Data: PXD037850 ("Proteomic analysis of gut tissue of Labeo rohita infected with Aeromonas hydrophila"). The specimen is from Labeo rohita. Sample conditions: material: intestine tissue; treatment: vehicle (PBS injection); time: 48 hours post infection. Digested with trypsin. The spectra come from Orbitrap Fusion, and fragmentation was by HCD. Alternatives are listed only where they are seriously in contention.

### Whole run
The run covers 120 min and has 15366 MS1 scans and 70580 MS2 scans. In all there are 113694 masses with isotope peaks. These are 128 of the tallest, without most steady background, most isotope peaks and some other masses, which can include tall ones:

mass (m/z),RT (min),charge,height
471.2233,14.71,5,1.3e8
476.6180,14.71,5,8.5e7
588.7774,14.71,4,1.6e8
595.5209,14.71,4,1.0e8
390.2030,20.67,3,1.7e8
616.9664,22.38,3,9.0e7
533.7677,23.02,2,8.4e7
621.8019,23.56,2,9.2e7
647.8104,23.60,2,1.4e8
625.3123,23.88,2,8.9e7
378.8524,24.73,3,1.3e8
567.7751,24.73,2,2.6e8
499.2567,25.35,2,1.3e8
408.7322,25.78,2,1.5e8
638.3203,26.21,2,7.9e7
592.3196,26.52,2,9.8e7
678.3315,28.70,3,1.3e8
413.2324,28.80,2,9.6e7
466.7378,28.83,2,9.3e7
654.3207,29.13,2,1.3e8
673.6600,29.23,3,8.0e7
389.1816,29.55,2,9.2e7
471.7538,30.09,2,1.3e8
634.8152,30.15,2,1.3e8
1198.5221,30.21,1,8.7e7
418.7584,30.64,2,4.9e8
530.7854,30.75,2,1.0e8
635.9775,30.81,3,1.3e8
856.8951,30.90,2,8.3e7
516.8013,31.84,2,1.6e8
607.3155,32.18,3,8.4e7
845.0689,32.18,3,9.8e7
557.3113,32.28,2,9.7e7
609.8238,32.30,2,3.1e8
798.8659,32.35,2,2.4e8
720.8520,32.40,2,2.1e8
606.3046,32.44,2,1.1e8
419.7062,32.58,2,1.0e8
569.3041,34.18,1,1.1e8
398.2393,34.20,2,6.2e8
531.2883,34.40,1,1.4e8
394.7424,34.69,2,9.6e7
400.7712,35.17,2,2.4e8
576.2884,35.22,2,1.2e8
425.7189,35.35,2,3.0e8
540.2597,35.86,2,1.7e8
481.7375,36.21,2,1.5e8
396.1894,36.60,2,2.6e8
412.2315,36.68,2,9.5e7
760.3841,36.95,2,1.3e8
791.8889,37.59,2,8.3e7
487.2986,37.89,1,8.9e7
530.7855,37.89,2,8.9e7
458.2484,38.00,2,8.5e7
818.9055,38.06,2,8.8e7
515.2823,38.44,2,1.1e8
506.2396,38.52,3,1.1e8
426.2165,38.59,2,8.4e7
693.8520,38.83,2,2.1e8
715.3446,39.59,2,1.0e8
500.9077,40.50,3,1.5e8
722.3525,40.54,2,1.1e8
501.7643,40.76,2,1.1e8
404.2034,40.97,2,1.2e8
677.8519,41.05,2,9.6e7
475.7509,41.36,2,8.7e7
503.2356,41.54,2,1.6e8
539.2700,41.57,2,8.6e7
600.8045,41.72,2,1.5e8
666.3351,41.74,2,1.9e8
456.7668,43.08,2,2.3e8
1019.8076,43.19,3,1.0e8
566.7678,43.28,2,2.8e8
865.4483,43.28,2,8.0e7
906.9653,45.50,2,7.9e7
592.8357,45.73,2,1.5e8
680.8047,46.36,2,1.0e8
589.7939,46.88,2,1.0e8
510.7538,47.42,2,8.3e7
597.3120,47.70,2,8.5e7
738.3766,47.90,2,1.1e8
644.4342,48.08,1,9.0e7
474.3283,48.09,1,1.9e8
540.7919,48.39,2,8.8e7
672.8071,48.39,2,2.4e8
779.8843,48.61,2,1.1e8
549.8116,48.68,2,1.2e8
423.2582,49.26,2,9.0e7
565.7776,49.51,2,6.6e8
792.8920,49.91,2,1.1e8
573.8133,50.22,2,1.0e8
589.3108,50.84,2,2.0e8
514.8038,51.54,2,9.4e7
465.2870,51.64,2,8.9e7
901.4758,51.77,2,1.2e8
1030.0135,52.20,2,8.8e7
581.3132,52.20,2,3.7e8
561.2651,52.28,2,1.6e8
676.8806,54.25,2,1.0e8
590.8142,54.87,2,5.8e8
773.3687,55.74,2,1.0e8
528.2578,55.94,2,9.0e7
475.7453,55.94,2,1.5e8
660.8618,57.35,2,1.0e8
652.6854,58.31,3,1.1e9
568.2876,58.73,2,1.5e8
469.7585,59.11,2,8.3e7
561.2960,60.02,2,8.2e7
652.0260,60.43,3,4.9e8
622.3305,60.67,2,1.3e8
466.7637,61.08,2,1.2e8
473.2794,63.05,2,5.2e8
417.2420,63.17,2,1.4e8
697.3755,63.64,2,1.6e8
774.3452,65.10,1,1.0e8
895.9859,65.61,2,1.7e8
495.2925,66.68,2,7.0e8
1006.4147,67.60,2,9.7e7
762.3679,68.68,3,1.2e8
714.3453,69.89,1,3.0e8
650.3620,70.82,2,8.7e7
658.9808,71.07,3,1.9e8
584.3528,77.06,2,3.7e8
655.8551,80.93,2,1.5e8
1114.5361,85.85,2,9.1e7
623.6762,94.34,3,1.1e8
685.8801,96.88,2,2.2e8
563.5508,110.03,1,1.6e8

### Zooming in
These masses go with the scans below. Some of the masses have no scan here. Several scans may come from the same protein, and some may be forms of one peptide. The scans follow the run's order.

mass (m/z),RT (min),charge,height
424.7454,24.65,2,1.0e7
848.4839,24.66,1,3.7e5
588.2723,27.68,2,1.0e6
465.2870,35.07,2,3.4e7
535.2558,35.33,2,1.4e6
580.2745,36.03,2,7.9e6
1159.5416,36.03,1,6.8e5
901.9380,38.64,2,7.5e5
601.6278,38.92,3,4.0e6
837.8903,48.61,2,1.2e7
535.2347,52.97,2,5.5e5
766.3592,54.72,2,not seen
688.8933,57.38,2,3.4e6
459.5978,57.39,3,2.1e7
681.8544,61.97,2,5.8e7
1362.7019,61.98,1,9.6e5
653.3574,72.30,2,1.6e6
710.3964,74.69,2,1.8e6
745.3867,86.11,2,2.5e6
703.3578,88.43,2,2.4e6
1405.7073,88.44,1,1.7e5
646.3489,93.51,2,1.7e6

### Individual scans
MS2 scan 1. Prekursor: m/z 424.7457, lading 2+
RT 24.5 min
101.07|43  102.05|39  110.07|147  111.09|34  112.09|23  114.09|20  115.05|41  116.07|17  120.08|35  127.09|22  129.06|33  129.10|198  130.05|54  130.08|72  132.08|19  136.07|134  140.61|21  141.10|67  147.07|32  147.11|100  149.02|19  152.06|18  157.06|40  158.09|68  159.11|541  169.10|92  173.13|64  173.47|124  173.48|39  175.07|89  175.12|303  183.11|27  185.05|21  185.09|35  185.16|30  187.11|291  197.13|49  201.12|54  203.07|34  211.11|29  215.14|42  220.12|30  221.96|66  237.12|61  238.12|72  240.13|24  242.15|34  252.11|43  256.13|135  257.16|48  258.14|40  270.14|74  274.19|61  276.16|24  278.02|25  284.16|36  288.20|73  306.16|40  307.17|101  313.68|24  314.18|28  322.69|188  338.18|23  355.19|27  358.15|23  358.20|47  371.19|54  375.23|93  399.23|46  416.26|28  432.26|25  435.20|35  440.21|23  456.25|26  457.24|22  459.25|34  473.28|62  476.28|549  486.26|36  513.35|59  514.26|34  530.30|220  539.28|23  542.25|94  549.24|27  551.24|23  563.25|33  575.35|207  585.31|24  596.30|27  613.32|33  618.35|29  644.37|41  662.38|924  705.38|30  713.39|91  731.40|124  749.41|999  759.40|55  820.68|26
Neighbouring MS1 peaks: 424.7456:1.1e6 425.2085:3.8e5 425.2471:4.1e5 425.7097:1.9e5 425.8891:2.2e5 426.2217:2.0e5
Fragment matches: [(749.41, "y7"), (662.38, "y6"), (476.28, "y4"), (159.11, "a2"), (175.12, "y1"), (187.11, "b2"), (575.35, "y5"), (322.69, "y6-H2O++"), (256.13, "b3-H2O"), (731.40, "y7-H2O"), (375.23, "y3"), (169.10, "b2-H2O"), (175.07, "int(SS)"), (158.09, "y1-NH3"), (173.13, "int(VT-CO)"), (274.19, "y2"), (201.12, "int(VT)"), (257.16, "y2-NH3"), (358.20, "y3-NH3"), (644.37, "y6-H2O"), (157.06, "int(SS-H2O)"), (459.25, "y4-NH3"), (147.07, "int(SS-CO)"), (355.19, "b4-H2O"), (183.11, "int(VT-H2O)"), (112.09, "immonium R-NH3")]
Likeliest peptide: VSSVTTVR
Match confidence: confident, 99%
Other candidates: none close
From: Keratin, type II cytoskeletal 8 (H4Q32_012268, A0ABQ8MPB2) (or a close relative)

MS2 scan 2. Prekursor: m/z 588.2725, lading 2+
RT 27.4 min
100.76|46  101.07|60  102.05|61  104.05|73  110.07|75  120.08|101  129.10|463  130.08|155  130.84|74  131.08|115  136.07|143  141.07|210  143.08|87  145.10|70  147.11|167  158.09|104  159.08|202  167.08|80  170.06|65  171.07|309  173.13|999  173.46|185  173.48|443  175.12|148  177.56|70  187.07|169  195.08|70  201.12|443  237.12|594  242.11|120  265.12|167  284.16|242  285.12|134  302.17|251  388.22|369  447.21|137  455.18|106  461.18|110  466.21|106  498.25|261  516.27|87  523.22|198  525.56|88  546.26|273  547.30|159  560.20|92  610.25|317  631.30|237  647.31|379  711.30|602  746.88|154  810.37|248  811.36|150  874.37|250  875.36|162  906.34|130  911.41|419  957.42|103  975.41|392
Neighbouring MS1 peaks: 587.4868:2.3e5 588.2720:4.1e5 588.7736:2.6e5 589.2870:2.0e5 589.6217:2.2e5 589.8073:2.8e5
Fragment matches: [(173.13, "a2"), (711.30, "y7"), (201.12, "b2"), (911.41, "y9-CH4SO"), (975.41, "y9"), (647.31, "y7-CH4SO"), (610.25, "y6"), (546.26, "y6-CH4SO"), (302.17, "b3"), (874.37, "y8"), (810.37, "y8-CH4SO"), (284.16, "b3-H2O"), (523.22, "y5"), (175.12, "y1"), (136.07, "immonium Y"), (447.21, "b4-H2O"), (466.21, "y4"), (158.09, "y1-NH3"), (957.42, "y9-H2O"), (104.05, "immonium M")]
Likeliest peptide: SITYTSGGSM(+15.99)R
Match confidence: confident, 99%
Other candidates: none close
From: Keratin, type II cytoskeletal 8 (H4Q32_012268, A0ABQ8MPB2) (or a close relative)

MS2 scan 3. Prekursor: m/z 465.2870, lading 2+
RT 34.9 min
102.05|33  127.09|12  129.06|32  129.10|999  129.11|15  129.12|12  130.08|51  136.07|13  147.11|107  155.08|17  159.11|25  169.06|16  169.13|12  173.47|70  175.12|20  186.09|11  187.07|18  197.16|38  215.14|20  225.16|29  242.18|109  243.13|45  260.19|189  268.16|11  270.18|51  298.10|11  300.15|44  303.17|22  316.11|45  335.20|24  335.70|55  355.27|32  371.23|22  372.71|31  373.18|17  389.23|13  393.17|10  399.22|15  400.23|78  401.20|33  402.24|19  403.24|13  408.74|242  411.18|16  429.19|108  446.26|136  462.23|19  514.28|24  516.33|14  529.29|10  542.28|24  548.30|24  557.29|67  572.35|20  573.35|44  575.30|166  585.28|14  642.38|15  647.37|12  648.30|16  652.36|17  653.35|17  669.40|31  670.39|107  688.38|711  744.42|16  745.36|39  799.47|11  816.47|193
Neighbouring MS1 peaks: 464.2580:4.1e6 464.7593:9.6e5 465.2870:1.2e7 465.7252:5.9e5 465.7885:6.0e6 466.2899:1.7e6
Fragment matches: [(129.10, "y1-H2O"), (688.38, "y6"), (408.74, "y7++"), (816.47, "y7"), (260.19, "y2"), (575.30, "y5"), (446.26, "y4"), (242.18, "b2"), (429.19, "int(LEGE)"), (147.11, "y1"), (400.23, "y7-NH3++"), (557.29, "y5-H2O"), (130.08, "y1-NH3"), (243.13, "int(LE)"), (316.11, "int(EGE)"), (300.15, "int(LEG)"), (102.05, "immonium E"), (355.27, "b3"), (225.16, "b2-NH3"), (371.23, "y3-H2O"), (215.14, "int(LE-CO)"), (187.07, "int(EG)"), (653.35, "b6-NH3"), (652.36, "b6-H2O"), (169.06, "int(EG-H2O)"), (389.23, "y3"), (298.10, "int(EGE-H2O)")]
Likeliest peptide: IKLEGELK
Match confidence: confident, 99%
Other candidates: none close
From: Keratin, type II cytoskeletal 8 (H4Q32_012268, A0ABQ8MPB2) (or a close relative)
Likely also present: AGEPGLVGAR (2+, m/z 463.76): b2 129.06, y1 175.12, y3 303.17, y4 402.24, y6 572.35, y7 669.40

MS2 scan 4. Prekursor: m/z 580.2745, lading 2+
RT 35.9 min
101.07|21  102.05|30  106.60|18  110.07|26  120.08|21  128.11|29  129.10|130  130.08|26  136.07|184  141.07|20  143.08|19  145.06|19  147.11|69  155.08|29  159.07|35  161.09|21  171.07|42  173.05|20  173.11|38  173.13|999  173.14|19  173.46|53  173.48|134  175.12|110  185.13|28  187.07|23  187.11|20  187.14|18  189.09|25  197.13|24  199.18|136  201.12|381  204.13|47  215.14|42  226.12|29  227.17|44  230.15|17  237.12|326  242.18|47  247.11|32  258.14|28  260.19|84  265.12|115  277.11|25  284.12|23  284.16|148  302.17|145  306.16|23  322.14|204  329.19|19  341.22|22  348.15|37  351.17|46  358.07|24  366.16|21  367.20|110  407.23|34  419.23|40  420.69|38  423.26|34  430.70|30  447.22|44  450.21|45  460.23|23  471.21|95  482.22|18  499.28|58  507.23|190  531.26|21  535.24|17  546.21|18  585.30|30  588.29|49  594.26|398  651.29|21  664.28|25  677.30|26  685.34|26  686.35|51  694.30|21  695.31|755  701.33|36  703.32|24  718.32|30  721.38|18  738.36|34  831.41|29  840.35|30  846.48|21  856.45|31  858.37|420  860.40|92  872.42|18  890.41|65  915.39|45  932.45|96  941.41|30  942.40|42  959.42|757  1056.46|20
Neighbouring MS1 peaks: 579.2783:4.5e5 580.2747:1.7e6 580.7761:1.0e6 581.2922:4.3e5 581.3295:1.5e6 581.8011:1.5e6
Against scan 2, this peptide measures about 16.00 Da lighter. Shared peaks include that scan's b2, b3 and y1. Shifted by that mass: that scan's y4 to 450.21, y5 to 507.23, y6 to 594.26, y7 to 695.31, y8 to 858.37.
Fragment matches: [(173.13, "a2"), (959.42, "y9"), (695.31, "y7"), (858.37, "y8"), (594.26, "y6"), (201.12, "b2"), (237.12, "int(TY-CO)"), (507.23, "y5"), (136.07, "immonium Y"), (284.16, "b3-H2O"), (302.17, "b3"), (265.12, "int(TY)"), (175.12, "y1"), (471.21, "y9-H2O++"), (450.21, "y4"), (447.22, "b4-H2O"), (171.07, "int(TS-H2O)"), (215.14, "int(IT)"), (420.69, "y8-H2O++"), (348.15, "int(TYT-H2O)"), (247.11, "int(TY-H2O)"), (941.41, "y9-H2O"), (677.30, "y7-H2O"), (189.09, "int(TS)"), (197.13, "int(IT-H2O)"), (306.16, "y2"), (161.09, "int(TS-CO)"), (366.16, "int(TYT)"), (145.06, "int(SG)"), (187.14, "int(IT-CO)")]
Likeliest peptide: SITYTSGGSMR
Match confidence: confident, 99%
Other candidates: none close
From: Keratin, type II cytoskeletal 8 (H4Q32_012268, A0ABQ8MPB2) (or a close relative)

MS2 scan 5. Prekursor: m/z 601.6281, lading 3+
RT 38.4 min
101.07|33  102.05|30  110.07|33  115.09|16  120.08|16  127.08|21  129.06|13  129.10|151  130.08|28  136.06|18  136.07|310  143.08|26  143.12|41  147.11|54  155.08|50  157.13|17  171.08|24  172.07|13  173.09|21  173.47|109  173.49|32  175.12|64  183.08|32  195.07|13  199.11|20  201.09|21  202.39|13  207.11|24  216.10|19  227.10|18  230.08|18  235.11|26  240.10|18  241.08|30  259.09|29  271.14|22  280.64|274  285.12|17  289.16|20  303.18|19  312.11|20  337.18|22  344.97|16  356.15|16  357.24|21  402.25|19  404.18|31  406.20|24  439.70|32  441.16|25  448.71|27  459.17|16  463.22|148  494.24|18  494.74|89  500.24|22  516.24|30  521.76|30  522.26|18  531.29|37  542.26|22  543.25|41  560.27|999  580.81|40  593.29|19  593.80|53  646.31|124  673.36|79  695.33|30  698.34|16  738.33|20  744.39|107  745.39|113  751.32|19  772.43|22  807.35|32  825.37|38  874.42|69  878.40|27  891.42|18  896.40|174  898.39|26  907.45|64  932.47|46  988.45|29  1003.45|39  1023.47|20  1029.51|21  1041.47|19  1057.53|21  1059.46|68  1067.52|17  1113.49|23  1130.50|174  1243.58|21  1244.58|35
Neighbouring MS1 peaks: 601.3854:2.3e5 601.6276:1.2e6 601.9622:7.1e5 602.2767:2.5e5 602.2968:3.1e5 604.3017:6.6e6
Fragment matches: [(560.27, "y6"), (136.07, "immonium Y"), (280.64, "y6++"), (1130.50, "b11"), (896.40, "b9"), (463.22, "y5"), (744.39, "y8"), (673.36, "y7"), (1059.46, "b10"), (175.12, "y1"), (907.45, "y9"), (155.08, "int(PG)"), (543.25, "y6-NH3"), (825.37, "b8"), (101.07, "immonium Q"), (439.70, "b9-H2O++"), (807.35, "b8-H2O"), (404.18, "b8-H2O++"), (878.40, "b9-H2O"), (448.71, "b9++"), (235.11, "int(AY)"), (207.11, "int(AY-CO)"), (406.20, "y4"), (337.18, "y7++"), (542.26, "y6-H2O"), (1243.58, "b12"), (127.08, "int(PG-CO)"), (199.11, "b2-NH3"), (738.33, "b7"), (216.10, "int(SQ)")]
Likeliest peptide: KSGYSSQSAYALPGGSSR
Match confidence: confident, 99%
Other candidates: none close
From: Keratin, type II cytoskeletal 8 (H4Q32_012268, A0ABQ8MPB2) (or a close relative)

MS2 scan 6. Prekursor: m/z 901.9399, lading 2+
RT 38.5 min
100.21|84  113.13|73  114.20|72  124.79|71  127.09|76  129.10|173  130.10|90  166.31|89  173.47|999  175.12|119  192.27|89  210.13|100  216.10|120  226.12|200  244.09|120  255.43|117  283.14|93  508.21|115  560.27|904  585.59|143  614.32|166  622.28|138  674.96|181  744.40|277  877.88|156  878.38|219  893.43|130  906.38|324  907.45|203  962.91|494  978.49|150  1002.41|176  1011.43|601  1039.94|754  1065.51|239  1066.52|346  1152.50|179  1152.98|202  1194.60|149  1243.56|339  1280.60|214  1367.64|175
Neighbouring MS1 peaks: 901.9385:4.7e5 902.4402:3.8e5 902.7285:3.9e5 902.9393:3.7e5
Same neutral mass as scan 5, at another charge and at about the same time. Shared peaks include that scan's b12, y1, y6, y8 and y9.
Fragment matches: [(560.27, "y6"), (1243.56, "b12"), (744.40, "y8"), (1065.51, "y11"), (878.38, "b9-H2O"), (1280.60, "y13"), (907.45, "y9"), (1367.64, "y14"), (978.49, "y10"), (622.28, "b12++"), (893.43, "precursor-NH3++"), (175.12, "y1")]
Likeliest peptide: KSGYSSQSAYALPGGSSR
Match confidence: fairly confident, 90%
Other candidates: none close
From: Keratin, type II cytoskeletal 8 (H4Q32_012268, A0ABQ8MPB2) (or a close relative)

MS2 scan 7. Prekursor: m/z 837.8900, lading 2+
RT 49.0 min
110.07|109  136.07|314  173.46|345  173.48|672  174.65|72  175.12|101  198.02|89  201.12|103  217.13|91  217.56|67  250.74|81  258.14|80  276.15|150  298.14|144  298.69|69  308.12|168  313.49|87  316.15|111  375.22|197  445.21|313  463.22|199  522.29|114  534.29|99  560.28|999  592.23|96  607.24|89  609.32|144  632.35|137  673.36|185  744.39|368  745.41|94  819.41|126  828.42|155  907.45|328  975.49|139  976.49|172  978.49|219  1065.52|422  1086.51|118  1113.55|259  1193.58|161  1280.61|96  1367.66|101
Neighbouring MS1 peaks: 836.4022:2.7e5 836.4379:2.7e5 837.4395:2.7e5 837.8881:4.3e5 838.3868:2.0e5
Against scan 5, the neutral mass is about 128.10 Da lighter. Recurring here: scan 5's y1, y5, y6, y7, y8 and y9.
Fragment matches: [(560.28, "y6"), (1065.52, "y11"), (744.39, "y8"), (907.45, "y9"), (136.07, "immonium Y"), (445.21, "y5-H2O"), (978.49, "y10"), (463.22, "y5"), (673.36, "y7"), (308.12, "b3"), (1193.58, "y12"), (175.12, "y1"), (592.23, "b6-H2O"), (1280.61, "y13")]
Likeliest peptide: SGYSSQSAYALPGGSSR
Match confidence: confident, 99%
Other candidates: none close
From: Keratin, type II cytoskeletal 8 (H4Q32_012268, A0ABQ8MPB2) (or a close relative)

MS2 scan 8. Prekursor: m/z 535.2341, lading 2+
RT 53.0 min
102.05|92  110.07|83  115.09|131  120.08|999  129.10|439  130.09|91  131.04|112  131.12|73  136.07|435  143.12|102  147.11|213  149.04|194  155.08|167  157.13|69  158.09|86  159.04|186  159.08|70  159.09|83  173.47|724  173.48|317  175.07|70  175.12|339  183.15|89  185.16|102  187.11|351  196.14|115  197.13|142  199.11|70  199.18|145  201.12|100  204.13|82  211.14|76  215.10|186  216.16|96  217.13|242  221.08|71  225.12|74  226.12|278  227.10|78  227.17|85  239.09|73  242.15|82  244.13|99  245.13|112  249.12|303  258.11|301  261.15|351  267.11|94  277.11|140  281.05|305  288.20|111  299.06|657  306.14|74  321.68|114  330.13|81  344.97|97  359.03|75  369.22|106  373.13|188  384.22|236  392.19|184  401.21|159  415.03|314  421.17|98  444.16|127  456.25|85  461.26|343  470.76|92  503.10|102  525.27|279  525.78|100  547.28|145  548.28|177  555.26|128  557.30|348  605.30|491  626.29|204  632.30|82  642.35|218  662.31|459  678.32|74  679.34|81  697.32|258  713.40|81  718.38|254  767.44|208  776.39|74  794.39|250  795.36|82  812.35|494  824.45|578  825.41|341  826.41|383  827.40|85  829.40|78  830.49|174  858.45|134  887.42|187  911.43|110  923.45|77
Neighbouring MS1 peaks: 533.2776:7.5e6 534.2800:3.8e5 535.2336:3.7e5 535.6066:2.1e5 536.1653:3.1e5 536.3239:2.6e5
Fragment matches: [(812.35, "y7"), (129.10, "y1-H2O"), (136.07, "immonium Y"), (261.15, "y2"), (258.11, "b2"), (697.32, "y6"), (147.11, "y1"), (626.29, "y5"), (373.13, "b3"), (159.04, "b1"), (392.19, "y3"), (555.26, "y4"), (444.16, "b4"), (131.04, "a1"), (911.43, "y8"), (244.13, "y2-NH3"), (130.09, "y1-NH3")]
Likeliest peptide: (+43.01)-DVDAAYMNK
Match confidence: fairly confident, 90%
Other candidates: none close
From: Keratin, type II cytoskeletal 8 (H4Q32_012268, A0ABQ8MPB2) (or a close relative)

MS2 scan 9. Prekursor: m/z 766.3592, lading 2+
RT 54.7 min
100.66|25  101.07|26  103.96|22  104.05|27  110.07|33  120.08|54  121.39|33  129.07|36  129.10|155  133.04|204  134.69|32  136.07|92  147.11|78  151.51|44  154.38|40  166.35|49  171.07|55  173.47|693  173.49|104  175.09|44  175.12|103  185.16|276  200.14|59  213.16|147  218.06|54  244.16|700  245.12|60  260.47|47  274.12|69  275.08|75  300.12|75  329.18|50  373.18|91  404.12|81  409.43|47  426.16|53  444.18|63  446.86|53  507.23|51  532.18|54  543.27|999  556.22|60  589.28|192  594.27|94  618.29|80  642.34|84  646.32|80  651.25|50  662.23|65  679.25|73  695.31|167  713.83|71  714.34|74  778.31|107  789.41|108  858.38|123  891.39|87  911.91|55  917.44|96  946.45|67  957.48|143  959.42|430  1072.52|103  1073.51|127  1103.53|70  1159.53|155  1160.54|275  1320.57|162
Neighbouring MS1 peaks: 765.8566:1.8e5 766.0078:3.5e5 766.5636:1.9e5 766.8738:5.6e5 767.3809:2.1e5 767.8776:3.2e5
Compared with scan 4, the neutral mass is about 372.17 Da heavier. Shared peaks include that scan's y1, y5, y6, y7, y8 and y9.
Fragment matches: [(959.42, "y9"), (695.31, "y7"), (1159.53, "y11"), (858.38, "y8"), (175.12, "y1"), (1072.52, "y10"), (594.27, "y6"), (136.07, "immonium Y"), (373.18, "b3"), (507.23, "y5"), (104.05, "immonium M")]
Likeliest peptide: (+42.01)-SSRSITYTSGGSMR
Match confidence: fairly confident, 95%
Other candidates: none close
From: Keratin, type II cytoskeletal 8 (H4Q32_012268, A0ABQ8MPB2) (or a close relative)

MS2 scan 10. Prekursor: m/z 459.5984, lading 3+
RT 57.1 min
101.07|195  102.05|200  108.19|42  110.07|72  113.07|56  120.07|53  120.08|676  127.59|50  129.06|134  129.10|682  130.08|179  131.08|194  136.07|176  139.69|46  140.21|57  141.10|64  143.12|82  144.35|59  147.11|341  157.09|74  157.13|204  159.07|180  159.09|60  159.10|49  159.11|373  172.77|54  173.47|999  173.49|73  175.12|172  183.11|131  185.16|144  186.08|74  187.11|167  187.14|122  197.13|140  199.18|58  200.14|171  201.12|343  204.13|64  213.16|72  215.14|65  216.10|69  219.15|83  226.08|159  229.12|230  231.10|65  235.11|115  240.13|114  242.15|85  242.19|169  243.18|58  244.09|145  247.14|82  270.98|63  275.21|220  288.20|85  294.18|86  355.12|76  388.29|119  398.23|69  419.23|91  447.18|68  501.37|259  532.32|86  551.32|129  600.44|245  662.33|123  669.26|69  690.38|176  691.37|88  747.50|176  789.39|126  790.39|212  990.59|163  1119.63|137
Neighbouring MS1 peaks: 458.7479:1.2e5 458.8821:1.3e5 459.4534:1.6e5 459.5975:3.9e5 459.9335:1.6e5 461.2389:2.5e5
Fragment matches: [(129.10, "y1-H2O"), (120.08, "immonium F"), (147.11, "y1"), (501.37, "y4"), (600.44, "y5"), (275.21, "y2"), (102.05, "immonium E"), (131.08, "a2"), (159.07, "b2"), (130.08, "y1-NH3"), (747.50, "y6"), (990.59, "y8"), (1119.63, "y9"), (388.29, "y3"), (240.13, "b3-H2O")]
Likeliest peptide: ASVENEFVLLKK
Match confidence: confident, 99%
Other candidates: none close
From: Keratin, type II cytoskeletal 8 (H4Q32_012268, A0ABQ8MPB2) (or a close relative)

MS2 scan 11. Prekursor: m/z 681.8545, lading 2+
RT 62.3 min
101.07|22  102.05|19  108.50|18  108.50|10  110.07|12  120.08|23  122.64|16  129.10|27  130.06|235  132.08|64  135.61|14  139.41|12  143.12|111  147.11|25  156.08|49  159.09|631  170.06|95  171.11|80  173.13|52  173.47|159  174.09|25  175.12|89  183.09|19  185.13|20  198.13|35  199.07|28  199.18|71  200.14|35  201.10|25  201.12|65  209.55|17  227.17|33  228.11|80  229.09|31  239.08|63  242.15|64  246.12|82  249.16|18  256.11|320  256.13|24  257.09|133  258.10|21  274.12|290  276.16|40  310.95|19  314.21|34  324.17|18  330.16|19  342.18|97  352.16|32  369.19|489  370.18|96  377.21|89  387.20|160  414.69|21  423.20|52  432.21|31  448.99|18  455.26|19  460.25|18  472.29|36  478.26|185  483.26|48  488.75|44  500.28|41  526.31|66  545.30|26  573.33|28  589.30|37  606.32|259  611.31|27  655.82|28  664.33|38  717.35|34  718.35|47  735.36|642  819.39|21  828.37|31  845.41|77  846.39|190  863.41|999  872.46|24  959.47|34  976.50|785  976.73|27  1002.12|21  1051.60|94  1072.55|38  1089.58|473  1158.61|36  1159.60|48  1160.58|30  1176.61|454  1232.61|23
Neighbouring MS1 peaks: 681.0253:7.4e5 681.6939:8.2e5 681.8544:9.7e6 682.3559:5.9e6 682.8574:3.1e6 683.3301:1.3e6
Fragment matches: [(863.41, "y7"), (976.50, "y8"), (735.36, "y6"), (159.09, "immonium W"), (369.19, "b3-H2O"), (1089.58, "y9"), (1176.61, "y10"), (256.11, "b2-H2O"), (274.12, "b2"), (606.32, "y5"), (846.39, "y7-NH3"), (478.26, "y4"), (387.20, "b3"), (175.12, "y1"), (377.21, "y3"), (246.12, "a2"), (845.41, "y7-H2O"), (199.18, "int(LL-CO)"), (201.12, "int(SL)"), (242.15, "int(LQ)"), (173.13, "int(SL-CO)"), (423.20, "y7-H2O++"), (1159.60, "y10-NH3"), (488.75, "y8++"), (500.28, "b4"), (276.16, "y2"), (1072.55, "y9-NH3"), (472.29, "a4"), (1158.61, "y10-H2O"), (717.35, "y6-H2O"), (959.47, "y8-NH3"), (314.21, "int(SLL)"), (227.17, "int(LL)"), (432.21, "y7++"), (611.31, "b5-NH3"), (545.30, "y9++"), (101.07, "immonium Q"), (258.10, "int(QE)"), (102.05, "immonium E"), (460.25, "y4-H2O")]
Likeliest peptide: WSLLQEQTTTR
Match confidence: confident, 99%
Other candidates: none close
From: Keratin, type II cytoskeletal 8 (H4Q32_012268, A0ABQ8MPB2) (or a close relative)

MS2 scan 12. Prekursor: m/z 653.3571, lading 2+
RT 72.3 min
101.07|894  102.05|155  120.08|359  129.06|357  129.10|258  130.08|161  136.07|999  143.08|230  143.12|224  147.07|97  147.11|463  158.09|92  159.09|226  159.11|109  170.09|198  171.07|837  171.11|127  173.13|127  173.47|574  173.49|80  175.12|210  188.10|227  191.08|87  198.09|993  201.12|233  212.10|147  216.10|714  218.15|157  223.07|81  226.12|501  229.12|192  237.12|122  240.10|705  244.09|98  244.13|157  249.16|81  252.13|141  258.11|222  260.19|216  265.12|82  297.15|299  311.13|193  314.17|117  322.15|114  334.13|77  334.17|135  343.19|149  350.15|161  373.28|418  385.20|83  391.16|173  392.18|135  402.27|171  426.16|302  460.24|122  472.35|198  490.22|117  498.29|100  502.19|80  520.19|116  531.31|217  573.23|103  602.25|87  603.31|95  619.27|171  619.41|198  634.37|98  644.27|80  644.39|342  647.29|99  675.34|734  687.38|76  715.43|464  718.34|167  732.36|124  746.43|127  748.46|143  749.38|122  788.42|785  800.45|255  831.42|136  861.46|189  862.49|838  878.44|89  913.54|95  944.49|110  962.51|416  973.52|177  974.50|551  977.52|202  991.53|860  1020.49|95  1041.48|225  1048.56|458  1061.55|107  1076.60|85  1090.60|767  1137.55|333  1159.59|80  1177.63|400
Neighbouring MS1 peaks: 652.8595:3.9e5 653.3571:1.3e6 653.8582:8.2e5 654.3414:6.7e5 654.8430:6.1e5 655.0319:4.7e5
Fragment matches: [(198.09, "b2-H2O"), (101.07, "a1"), (991.53, "y8"), (862.49, "y7"), (1090.60, "y9"), (216.10, "b2"), (974.50, "y8-NH3"), (147.11, "y1"), (373.28, "y3"), (1177.63, "y10"), (120.08, "immonium F"), (129.06, "b1"), (297.15, "b3-H2O"), (129.10, "y1-H2O"), (188.10, "a2"), (260.19, "y2"), (619.41, "y5"), (472.35, "y4"), (973.52, "y8-H2O"), (391.16, "int(NEF)"), (130.08, "y1-NH3"), (102.05, "immonium E"), (748.46, "y6"), (490.22, "int(NEFV)"), (1159.59, "b10")]
Likeliest peptide: (+57.02)-ASVENEFVLLK
Match confidence: fairly confident, 85%
Other candidates: other [doubtful, 15%]
From: Keratin, type II cytoskeletal 8 (H4Q32_012268, A0ABQ8MPB2) (or a close relative)

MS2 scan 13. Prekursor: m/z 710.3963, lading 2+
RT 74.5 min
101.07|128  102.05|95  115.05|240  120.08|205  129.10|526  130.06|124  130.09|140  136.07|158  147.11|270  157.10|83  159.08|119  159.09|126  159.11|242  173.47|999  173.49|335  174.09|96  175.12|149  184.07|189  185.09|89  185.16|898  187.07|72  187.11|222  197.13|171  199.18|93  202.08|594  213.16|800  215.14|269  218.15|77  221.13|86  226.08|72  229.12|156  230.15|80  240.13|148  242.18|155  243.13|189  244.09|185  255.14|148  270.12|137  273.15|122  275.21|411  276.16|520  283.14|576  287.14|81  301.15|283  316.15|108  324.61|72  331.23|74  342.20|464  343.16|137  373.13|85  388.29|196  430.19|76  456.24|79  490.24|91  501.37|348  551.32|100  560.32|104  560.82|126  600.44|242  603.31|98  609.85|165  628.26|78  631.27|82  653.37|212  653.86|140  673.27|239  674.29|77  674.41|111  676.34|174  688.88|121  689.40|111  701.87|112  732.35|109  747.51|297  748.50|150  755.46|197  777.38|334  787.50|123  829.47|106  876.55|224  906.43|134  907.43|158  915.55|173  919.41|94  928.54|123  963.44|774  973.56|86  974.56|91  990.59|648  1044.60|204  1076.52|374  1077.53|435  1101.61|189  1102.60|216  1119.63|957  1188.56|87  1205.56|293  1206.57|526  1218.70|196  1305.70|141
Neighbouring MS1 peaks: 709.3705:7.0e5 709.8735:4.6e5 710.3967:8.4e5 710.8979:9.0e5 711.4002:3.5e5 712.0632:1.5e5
Compared with scan 10, this peptide measures about 43.00 Da heavier. Recurring here: that scan's y1, y2, y3, y4, y5, y6, y8 and y9. Shifted by that mass: that scan's b2 to 202.08.
Fragment matches: [(1119.63, "y9"), (990.59, "y8"), (202.08, "b2"), (283.14, "b3-H2O"), (129.10, "y1-H2O"), (275.21, "y2"), (501.37, "y4"), (747.51, "y6"), (301.15, "b3"), (147.11, "y1"), (600.44, "y5"), (115.05, "b1"), (673.27, "b6"), (876.55, "y7"), (1102.60, "y9-NH3"), (653.37, "y11++"), (120.08, "immonium F"), (1218.70, "y10"), (388.29, "y3"), (184.07, "b2-H2O"), (1101.61, "y9-H2O"), (609.85, "y10++"), (130.09, "y1-NH3"), (343.16, "int(VEN)"), (560.82, "y9++ M+1"), (273.15, "a3"), (701.87, "precursor-NH3++"), (560.32, "y9++"), (551.32, "y9-H2O++"), (174.09, "a2"), (102.05, "immonium E"), (919.41, "b8"), (974.56, "y8-NH3 M+1"), (973.56, "y8-NH3"), (373.13, "int(ENE)"), (430.19, "b4")]
Likeliest peptide: (+43.01)-ASVENEFVLLKK
Match confidence: fairly confident, 90%
Other candidates: none close
From: Keratin, type II cytoskeletal 8 (H4Q32_012268, A0ABQ8MPB2) (or a close relative)

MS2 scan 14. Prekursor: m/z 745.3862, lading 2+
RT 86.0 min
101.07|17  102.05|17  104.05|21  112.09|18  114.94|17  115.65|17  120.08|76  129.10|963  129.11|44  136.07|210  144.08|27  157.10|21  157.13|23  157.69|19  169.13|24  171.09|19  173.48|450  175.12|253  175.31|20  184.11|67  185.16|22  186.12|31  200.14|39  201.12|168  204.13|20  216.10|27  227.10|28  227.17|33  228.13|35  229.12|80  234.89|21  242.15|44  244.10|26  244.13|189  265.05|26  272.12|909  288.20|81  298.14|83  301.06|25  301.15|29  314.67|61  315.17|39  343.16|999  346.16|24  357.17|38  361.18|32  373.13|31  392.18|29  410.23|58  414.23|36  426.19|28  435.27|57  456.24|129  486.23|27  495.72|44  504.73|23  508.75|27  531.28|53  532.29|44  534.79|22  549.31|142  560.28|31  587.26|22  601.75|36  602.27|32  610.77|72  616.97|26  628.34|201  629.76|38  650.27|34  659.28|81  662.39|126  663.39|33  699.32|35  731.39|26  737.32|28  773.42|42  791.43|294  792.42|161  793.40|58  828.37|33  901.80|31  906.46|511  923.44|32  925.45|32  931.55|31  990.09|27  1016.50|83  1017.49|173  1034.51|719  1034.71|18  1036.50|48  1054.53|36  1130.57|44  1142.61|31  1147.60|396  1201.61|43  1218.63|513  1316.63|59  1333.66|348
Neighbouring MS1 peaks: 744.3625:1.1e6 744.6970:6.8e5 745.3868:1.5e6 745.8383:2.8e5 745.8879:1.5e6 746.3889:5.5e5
Fragment matches: [(343.16, "b3"), (129.10, "a1"), (272.12, "b2"), (1034.51, "y8"), (1218.63, "y10"), (906.46, "y7"), (1147.60, "y9"), (1333.66, "y11"), (791.43, "y6"), (175.12, "y1"), (244.13, "a2"), (1017.49, "y8-NH3"), (549.31, "y4"), (456.24, "b4"), (662.39, "y5"), (1016.50, "y8-H2O"), (288.20, "y2"), (120.08, "immonium F"), (1316.63, "y11-NH3"), (435.27, "y3"), (532.29, "y4-NH3"), (129.11, "immonium R"), (1130.57, "y9-NH3"), (242.15, "int(LQ)"), (1201.61, "y10-NH3"), (773.42, "y6-H2O"), (200.14, "int(IN-CO)"), (315.17, "a3"), (357.17, "int(LQD)"), (228.13, "int(IN)"), (699.32, "b6"), (828.37, "b7"), (923.44, "b8-H2O"), (373.13, "int(QDE)"), (508.75, "y8-H2O++"), (157.10, "b1"), (112.09, "immonium R-NH3"), (101.07, "immonium Q"), (102.05, "immonium E")]
Likeliest peptide: (+57.02)-VDALQDEINFLR
Match confidence: fairly confident, 90%
Other candidates: none close
From: Keratin, type II cytoskeletal 8 (H4Q32_012268, A0ABQ8MPB2) (or a close relative)

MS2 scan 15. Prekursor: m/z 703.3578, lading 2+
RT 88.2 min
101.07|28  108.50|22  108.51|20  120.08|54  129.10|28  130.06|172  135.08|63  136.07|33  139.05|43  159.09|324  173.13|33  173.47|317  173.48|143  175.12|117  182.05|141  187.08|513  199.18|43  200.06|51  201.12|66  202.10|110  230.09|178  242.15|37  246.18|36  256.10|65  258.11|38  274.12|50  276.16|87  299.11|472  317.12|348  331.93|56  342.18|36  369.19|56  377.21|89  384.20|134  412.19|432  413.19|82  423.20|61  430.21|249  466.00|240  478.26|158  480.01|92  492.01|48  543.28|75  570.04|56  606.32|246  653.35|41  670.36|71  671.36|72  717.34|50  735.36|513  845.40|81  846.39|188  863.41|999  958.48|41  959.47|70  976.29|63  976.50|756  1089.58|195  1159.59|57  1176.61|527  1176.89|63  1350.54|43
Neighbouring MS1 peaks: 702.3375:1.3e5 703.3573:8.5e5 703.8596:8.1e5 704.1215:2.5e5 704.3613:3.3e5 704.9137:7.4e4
Against scan 11, this peptide measures about 43.01 Da heavier. Recurring here: scan 11's y3, y4, y5, y6, y7, y8, y9 and y10. Moved by the same mass: scan 11's b2 to 317.12, b3 to 430.21, b4 to 543.28.
Fragment matches: [(863.41, "y7"), (976.50, "y8"), (1176.61, "y10"), (735.36, "y6"), (299.11, "b2-H2O"), (412.19, "b3-H2O"), (317.12, "b2"), (159.09, "immonium W"), (430.21, "b3"), (606.32, "y5"), (1089.58, "y9"), (846.39, "y7-NH3"), (230.09, "b1"), (478.26, "y4"), (175.12, "y1"), (202.10, "a1"), (377.21, "y3"), (276.16, "y2"), (845.40, "y7-H2O"), (543.28, "b4"), (959.47, "y8-NH3"), (201.12, "int(SL)"), (423.20, "y7-H2O++"), (1159.59, "y10-NH3"), (717.34, "y6-H2O"), (258.11, "int(QE)"), (242.15, "int(LQ)"), (173.13, "int(SL-CO)"), (101.07, "immonium Q")]
Likeliest peptide: (+43.01)-WSLLQEQTTTR
Match confidence: fairly confident, 90%
Other candidates: none close
From: Keratin, type II cytoskeletal 8 (H4Q32_012268, A0ABQ8MPB2) (or a close relative)

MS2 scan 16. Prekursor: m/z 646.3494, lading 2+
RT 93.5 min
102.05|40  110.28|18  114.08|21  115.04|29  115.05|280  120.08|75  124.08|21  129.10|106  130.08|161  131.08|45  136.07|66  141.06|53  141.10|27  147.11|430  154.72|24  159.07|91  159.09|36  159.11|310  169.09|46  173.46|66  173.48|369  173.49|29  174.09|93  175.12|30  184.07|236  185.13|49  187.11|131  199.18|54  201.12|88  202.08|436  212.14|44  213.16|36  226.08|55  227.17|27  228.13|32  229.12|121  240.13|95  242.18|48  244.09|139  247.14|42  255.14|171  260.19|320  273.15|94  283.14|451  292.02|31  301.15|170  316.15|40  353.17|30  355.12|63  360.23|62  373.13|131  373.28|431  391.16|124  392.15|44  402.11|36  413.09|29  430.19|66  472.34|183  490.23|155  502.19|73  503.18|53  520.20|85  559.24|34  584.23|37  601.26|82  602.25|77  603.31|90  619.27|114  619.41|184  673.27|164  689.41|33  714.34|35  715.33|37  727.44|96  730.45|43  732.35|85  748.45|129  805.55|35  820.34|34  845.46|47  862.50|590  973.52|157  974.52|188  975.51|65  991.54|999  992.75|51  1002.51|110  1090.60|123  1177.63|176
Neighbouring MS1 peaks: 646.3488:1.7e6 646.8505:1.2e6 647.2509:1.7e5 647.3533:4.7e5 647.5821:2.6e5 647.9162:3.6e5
Relative to scan 12, the neutral mass is about 14.02 Da lighter. Shared peaks include scan 12's y3, y4, y5, y6, y7, y8, y9 and y10. Moved by the same mass: scan 12's b1 to 115.05, b2 to 202.08.
Fragment matches: [(991.54, "y8"), (862.50, "y7"), (283.14, "b3-H2O"), (202.08, "b2"), (373.28, "y3"), (147.11, "y1"), (260.19, "y2"), (159.11, "int(SV-CO)"), (115.05, "b1"), (184.07, "b2-H2O"), (974.52, "y8-NH3"), (619.41, "y5"), (472.34, "y4"), (1177.63, "y10"), (301.15, "b3"), (673.27, "b6"), (130.08, "y1-NH3"), (973.52, "y8-H2O"), (490.23, "int(NEFV)"), (244.09, "int(EN)"), (373.13, "int(ENE)"), (187.11, "int(SV)"), (748.45, "y6"), (391.16, "int(NEF)"), (1090.60, "y9"), (229.12, "int(VE)"), (129.10, "y1-H2O"), (273.15, "a3"), (174.09, "a2"), (201.12, "int(VE-CO)"), (520.20, "int(ENEF)"), (120.08, "immonium F"), (430.19, "b4"), (355.12, "int(ENE-H2O)"), (226.08, "int(EN-H2O)"), (242.18, "y2-H2O"), (169.09, "int(SV-H2O)"), (730.45, "y6-H2O"), (247.14, "int(FV)"), (316.15, "int(SVE)"), (102.05, "immonium E"), (213.16, "int(VL)"), (820.34, "b7")]
Likeliest peptide: (+43.01)-ASVENEFVLLK
Match confidence: fairly confident, 90%
Other candidates: none close
From: Keratin, type II cytoskeletal 8 (H4Q32_012268, A0ABQ8MPB2) (or a close relative)

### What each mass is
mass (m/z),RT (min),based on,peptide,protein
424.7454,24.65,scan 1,VSSVTTVR,"Keratin, type II cytoskeletal 8 (A0ABQ8MPB2) (or a close relative)"
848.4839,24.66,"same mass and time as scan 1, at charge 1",VSSVTTVR,"Keratin, type II cytoskeletal 8 (A0ABQ8MPB2) (or a close relative)"
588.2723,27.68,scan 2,SITYTSGGSM(+15.99)R,"Keratin, type II cytoskeletal 8 (A0ABQ8MPB2) (or a close relative)"
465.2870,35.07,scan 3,IKLEGELK,"Keratin, type II cytoskeletal 8 (A0ABQ8MPB2) (or a close relative)"
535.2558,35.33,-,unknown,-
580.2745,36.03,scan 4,SITYTSGGSMR,"Keratin, type II cytoskeletal 8 (A0ABQ8MPB2) (or a close relative)"
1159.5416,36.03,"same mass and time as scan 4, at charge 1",SITYTSGGSMR,"Keratin, type II cytoskeletal 8 (A0ABQ8MPB2) (or a close relative)"
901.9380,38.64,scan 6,KSGYSSQSAYALPGGSSR,"Keratin, type II cytoskeletal 8 (A0ABQ8MPB2) (or a close relative)"
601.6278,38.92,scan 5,KSGYSSQSAYALPGGSSR,"Keratin, type II cytoskeletal 8 (A0ABQ8MPB2) (or a close relative)"
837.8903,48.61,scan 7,SGYSSQSAYALPGGSSR,"Keratin, type II cytoskeletal 8 (A0ABQ8MPB2) (or a close relative)"
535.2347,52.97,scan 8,(+43.01)-DVDAAYMNK,"Keratin, type II cytoskeletal 8 (A0ABQ8MPB2) (or a close relative)"
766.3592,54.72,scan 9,(+42.01)-SSRSITYTSGGSMR,"Keratin, type II cytoskeletal 8 (A0ABQ8MPB2) (or a close relative)"
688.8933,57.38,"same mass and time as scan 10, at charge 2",ASVENEFVLLKK,"Keratin, type II cytoskeletal 8 (A0ABQ8MPB2) (or a close relative)"
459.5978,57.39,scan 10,ASVENEFVLLKK,"Keratin, type II cytoskeletal 8 (A0ABQ8MPB2) (or a close relative)"
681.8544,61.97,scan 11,WSLLQEQTTTR,"Keratin, type II cytoskeletal 8 (A0ABQ8MPB2) (or a close relative)"
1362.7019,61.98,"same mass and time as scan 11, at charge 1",WSLLQEQTTTR,"Keratin, type II cytoskeletal 8 (A0ABQ8MPB2) (or a close relative)"
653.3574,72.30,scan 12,(+57.02)-ASVENEFVLLK,"Keratin, type II cytoskeletal 8 (A0ABQ8MPB2) (or a close relative)"
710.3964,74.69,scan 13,(+43.01)-ASVENEFVLLKK,"Keratin, type II cytoskeletal 8 (A0ABQ8MPB2) (or a close relative)"
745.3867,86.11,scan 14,(+57.02)-VDALQDEINFLR,"Keratin, type II cytoskeletal 8 (A0ABQ8MPB2) (or a close relative)"
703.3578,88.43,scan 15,(+43.01)-WSLLQEQTTTR,"Keratin, type II cytoskeletal 8 (A0ABQ8MPB2) (or a close relative)"
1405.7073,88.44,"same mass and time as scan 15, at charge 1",(+43.01)-WSLLQEQTTTR,"Keratin, type II cytoskeletal 8 (A0ABQ8MPB2) (or a close relative)"
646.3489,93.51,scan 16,(+43.01)-ASVENEFVLLK,"Keratin, type II cytoskeletal 8 (A0ABQ8MPB2) (or a close relative)"

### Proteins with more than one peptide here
- Scans 1, 2, 3, 4, 5, 6, 7, 8, 9, 10, 11, 12, 13, 14, 15 and 16: 11 peptides of Keratin, type II cytoskeletal 8 (H4Q32_012268, A0ABQ8MPB2). These scans cover residues 2-41, 158-168, 194-201, 222-242 and 249-260 of its 508 residues.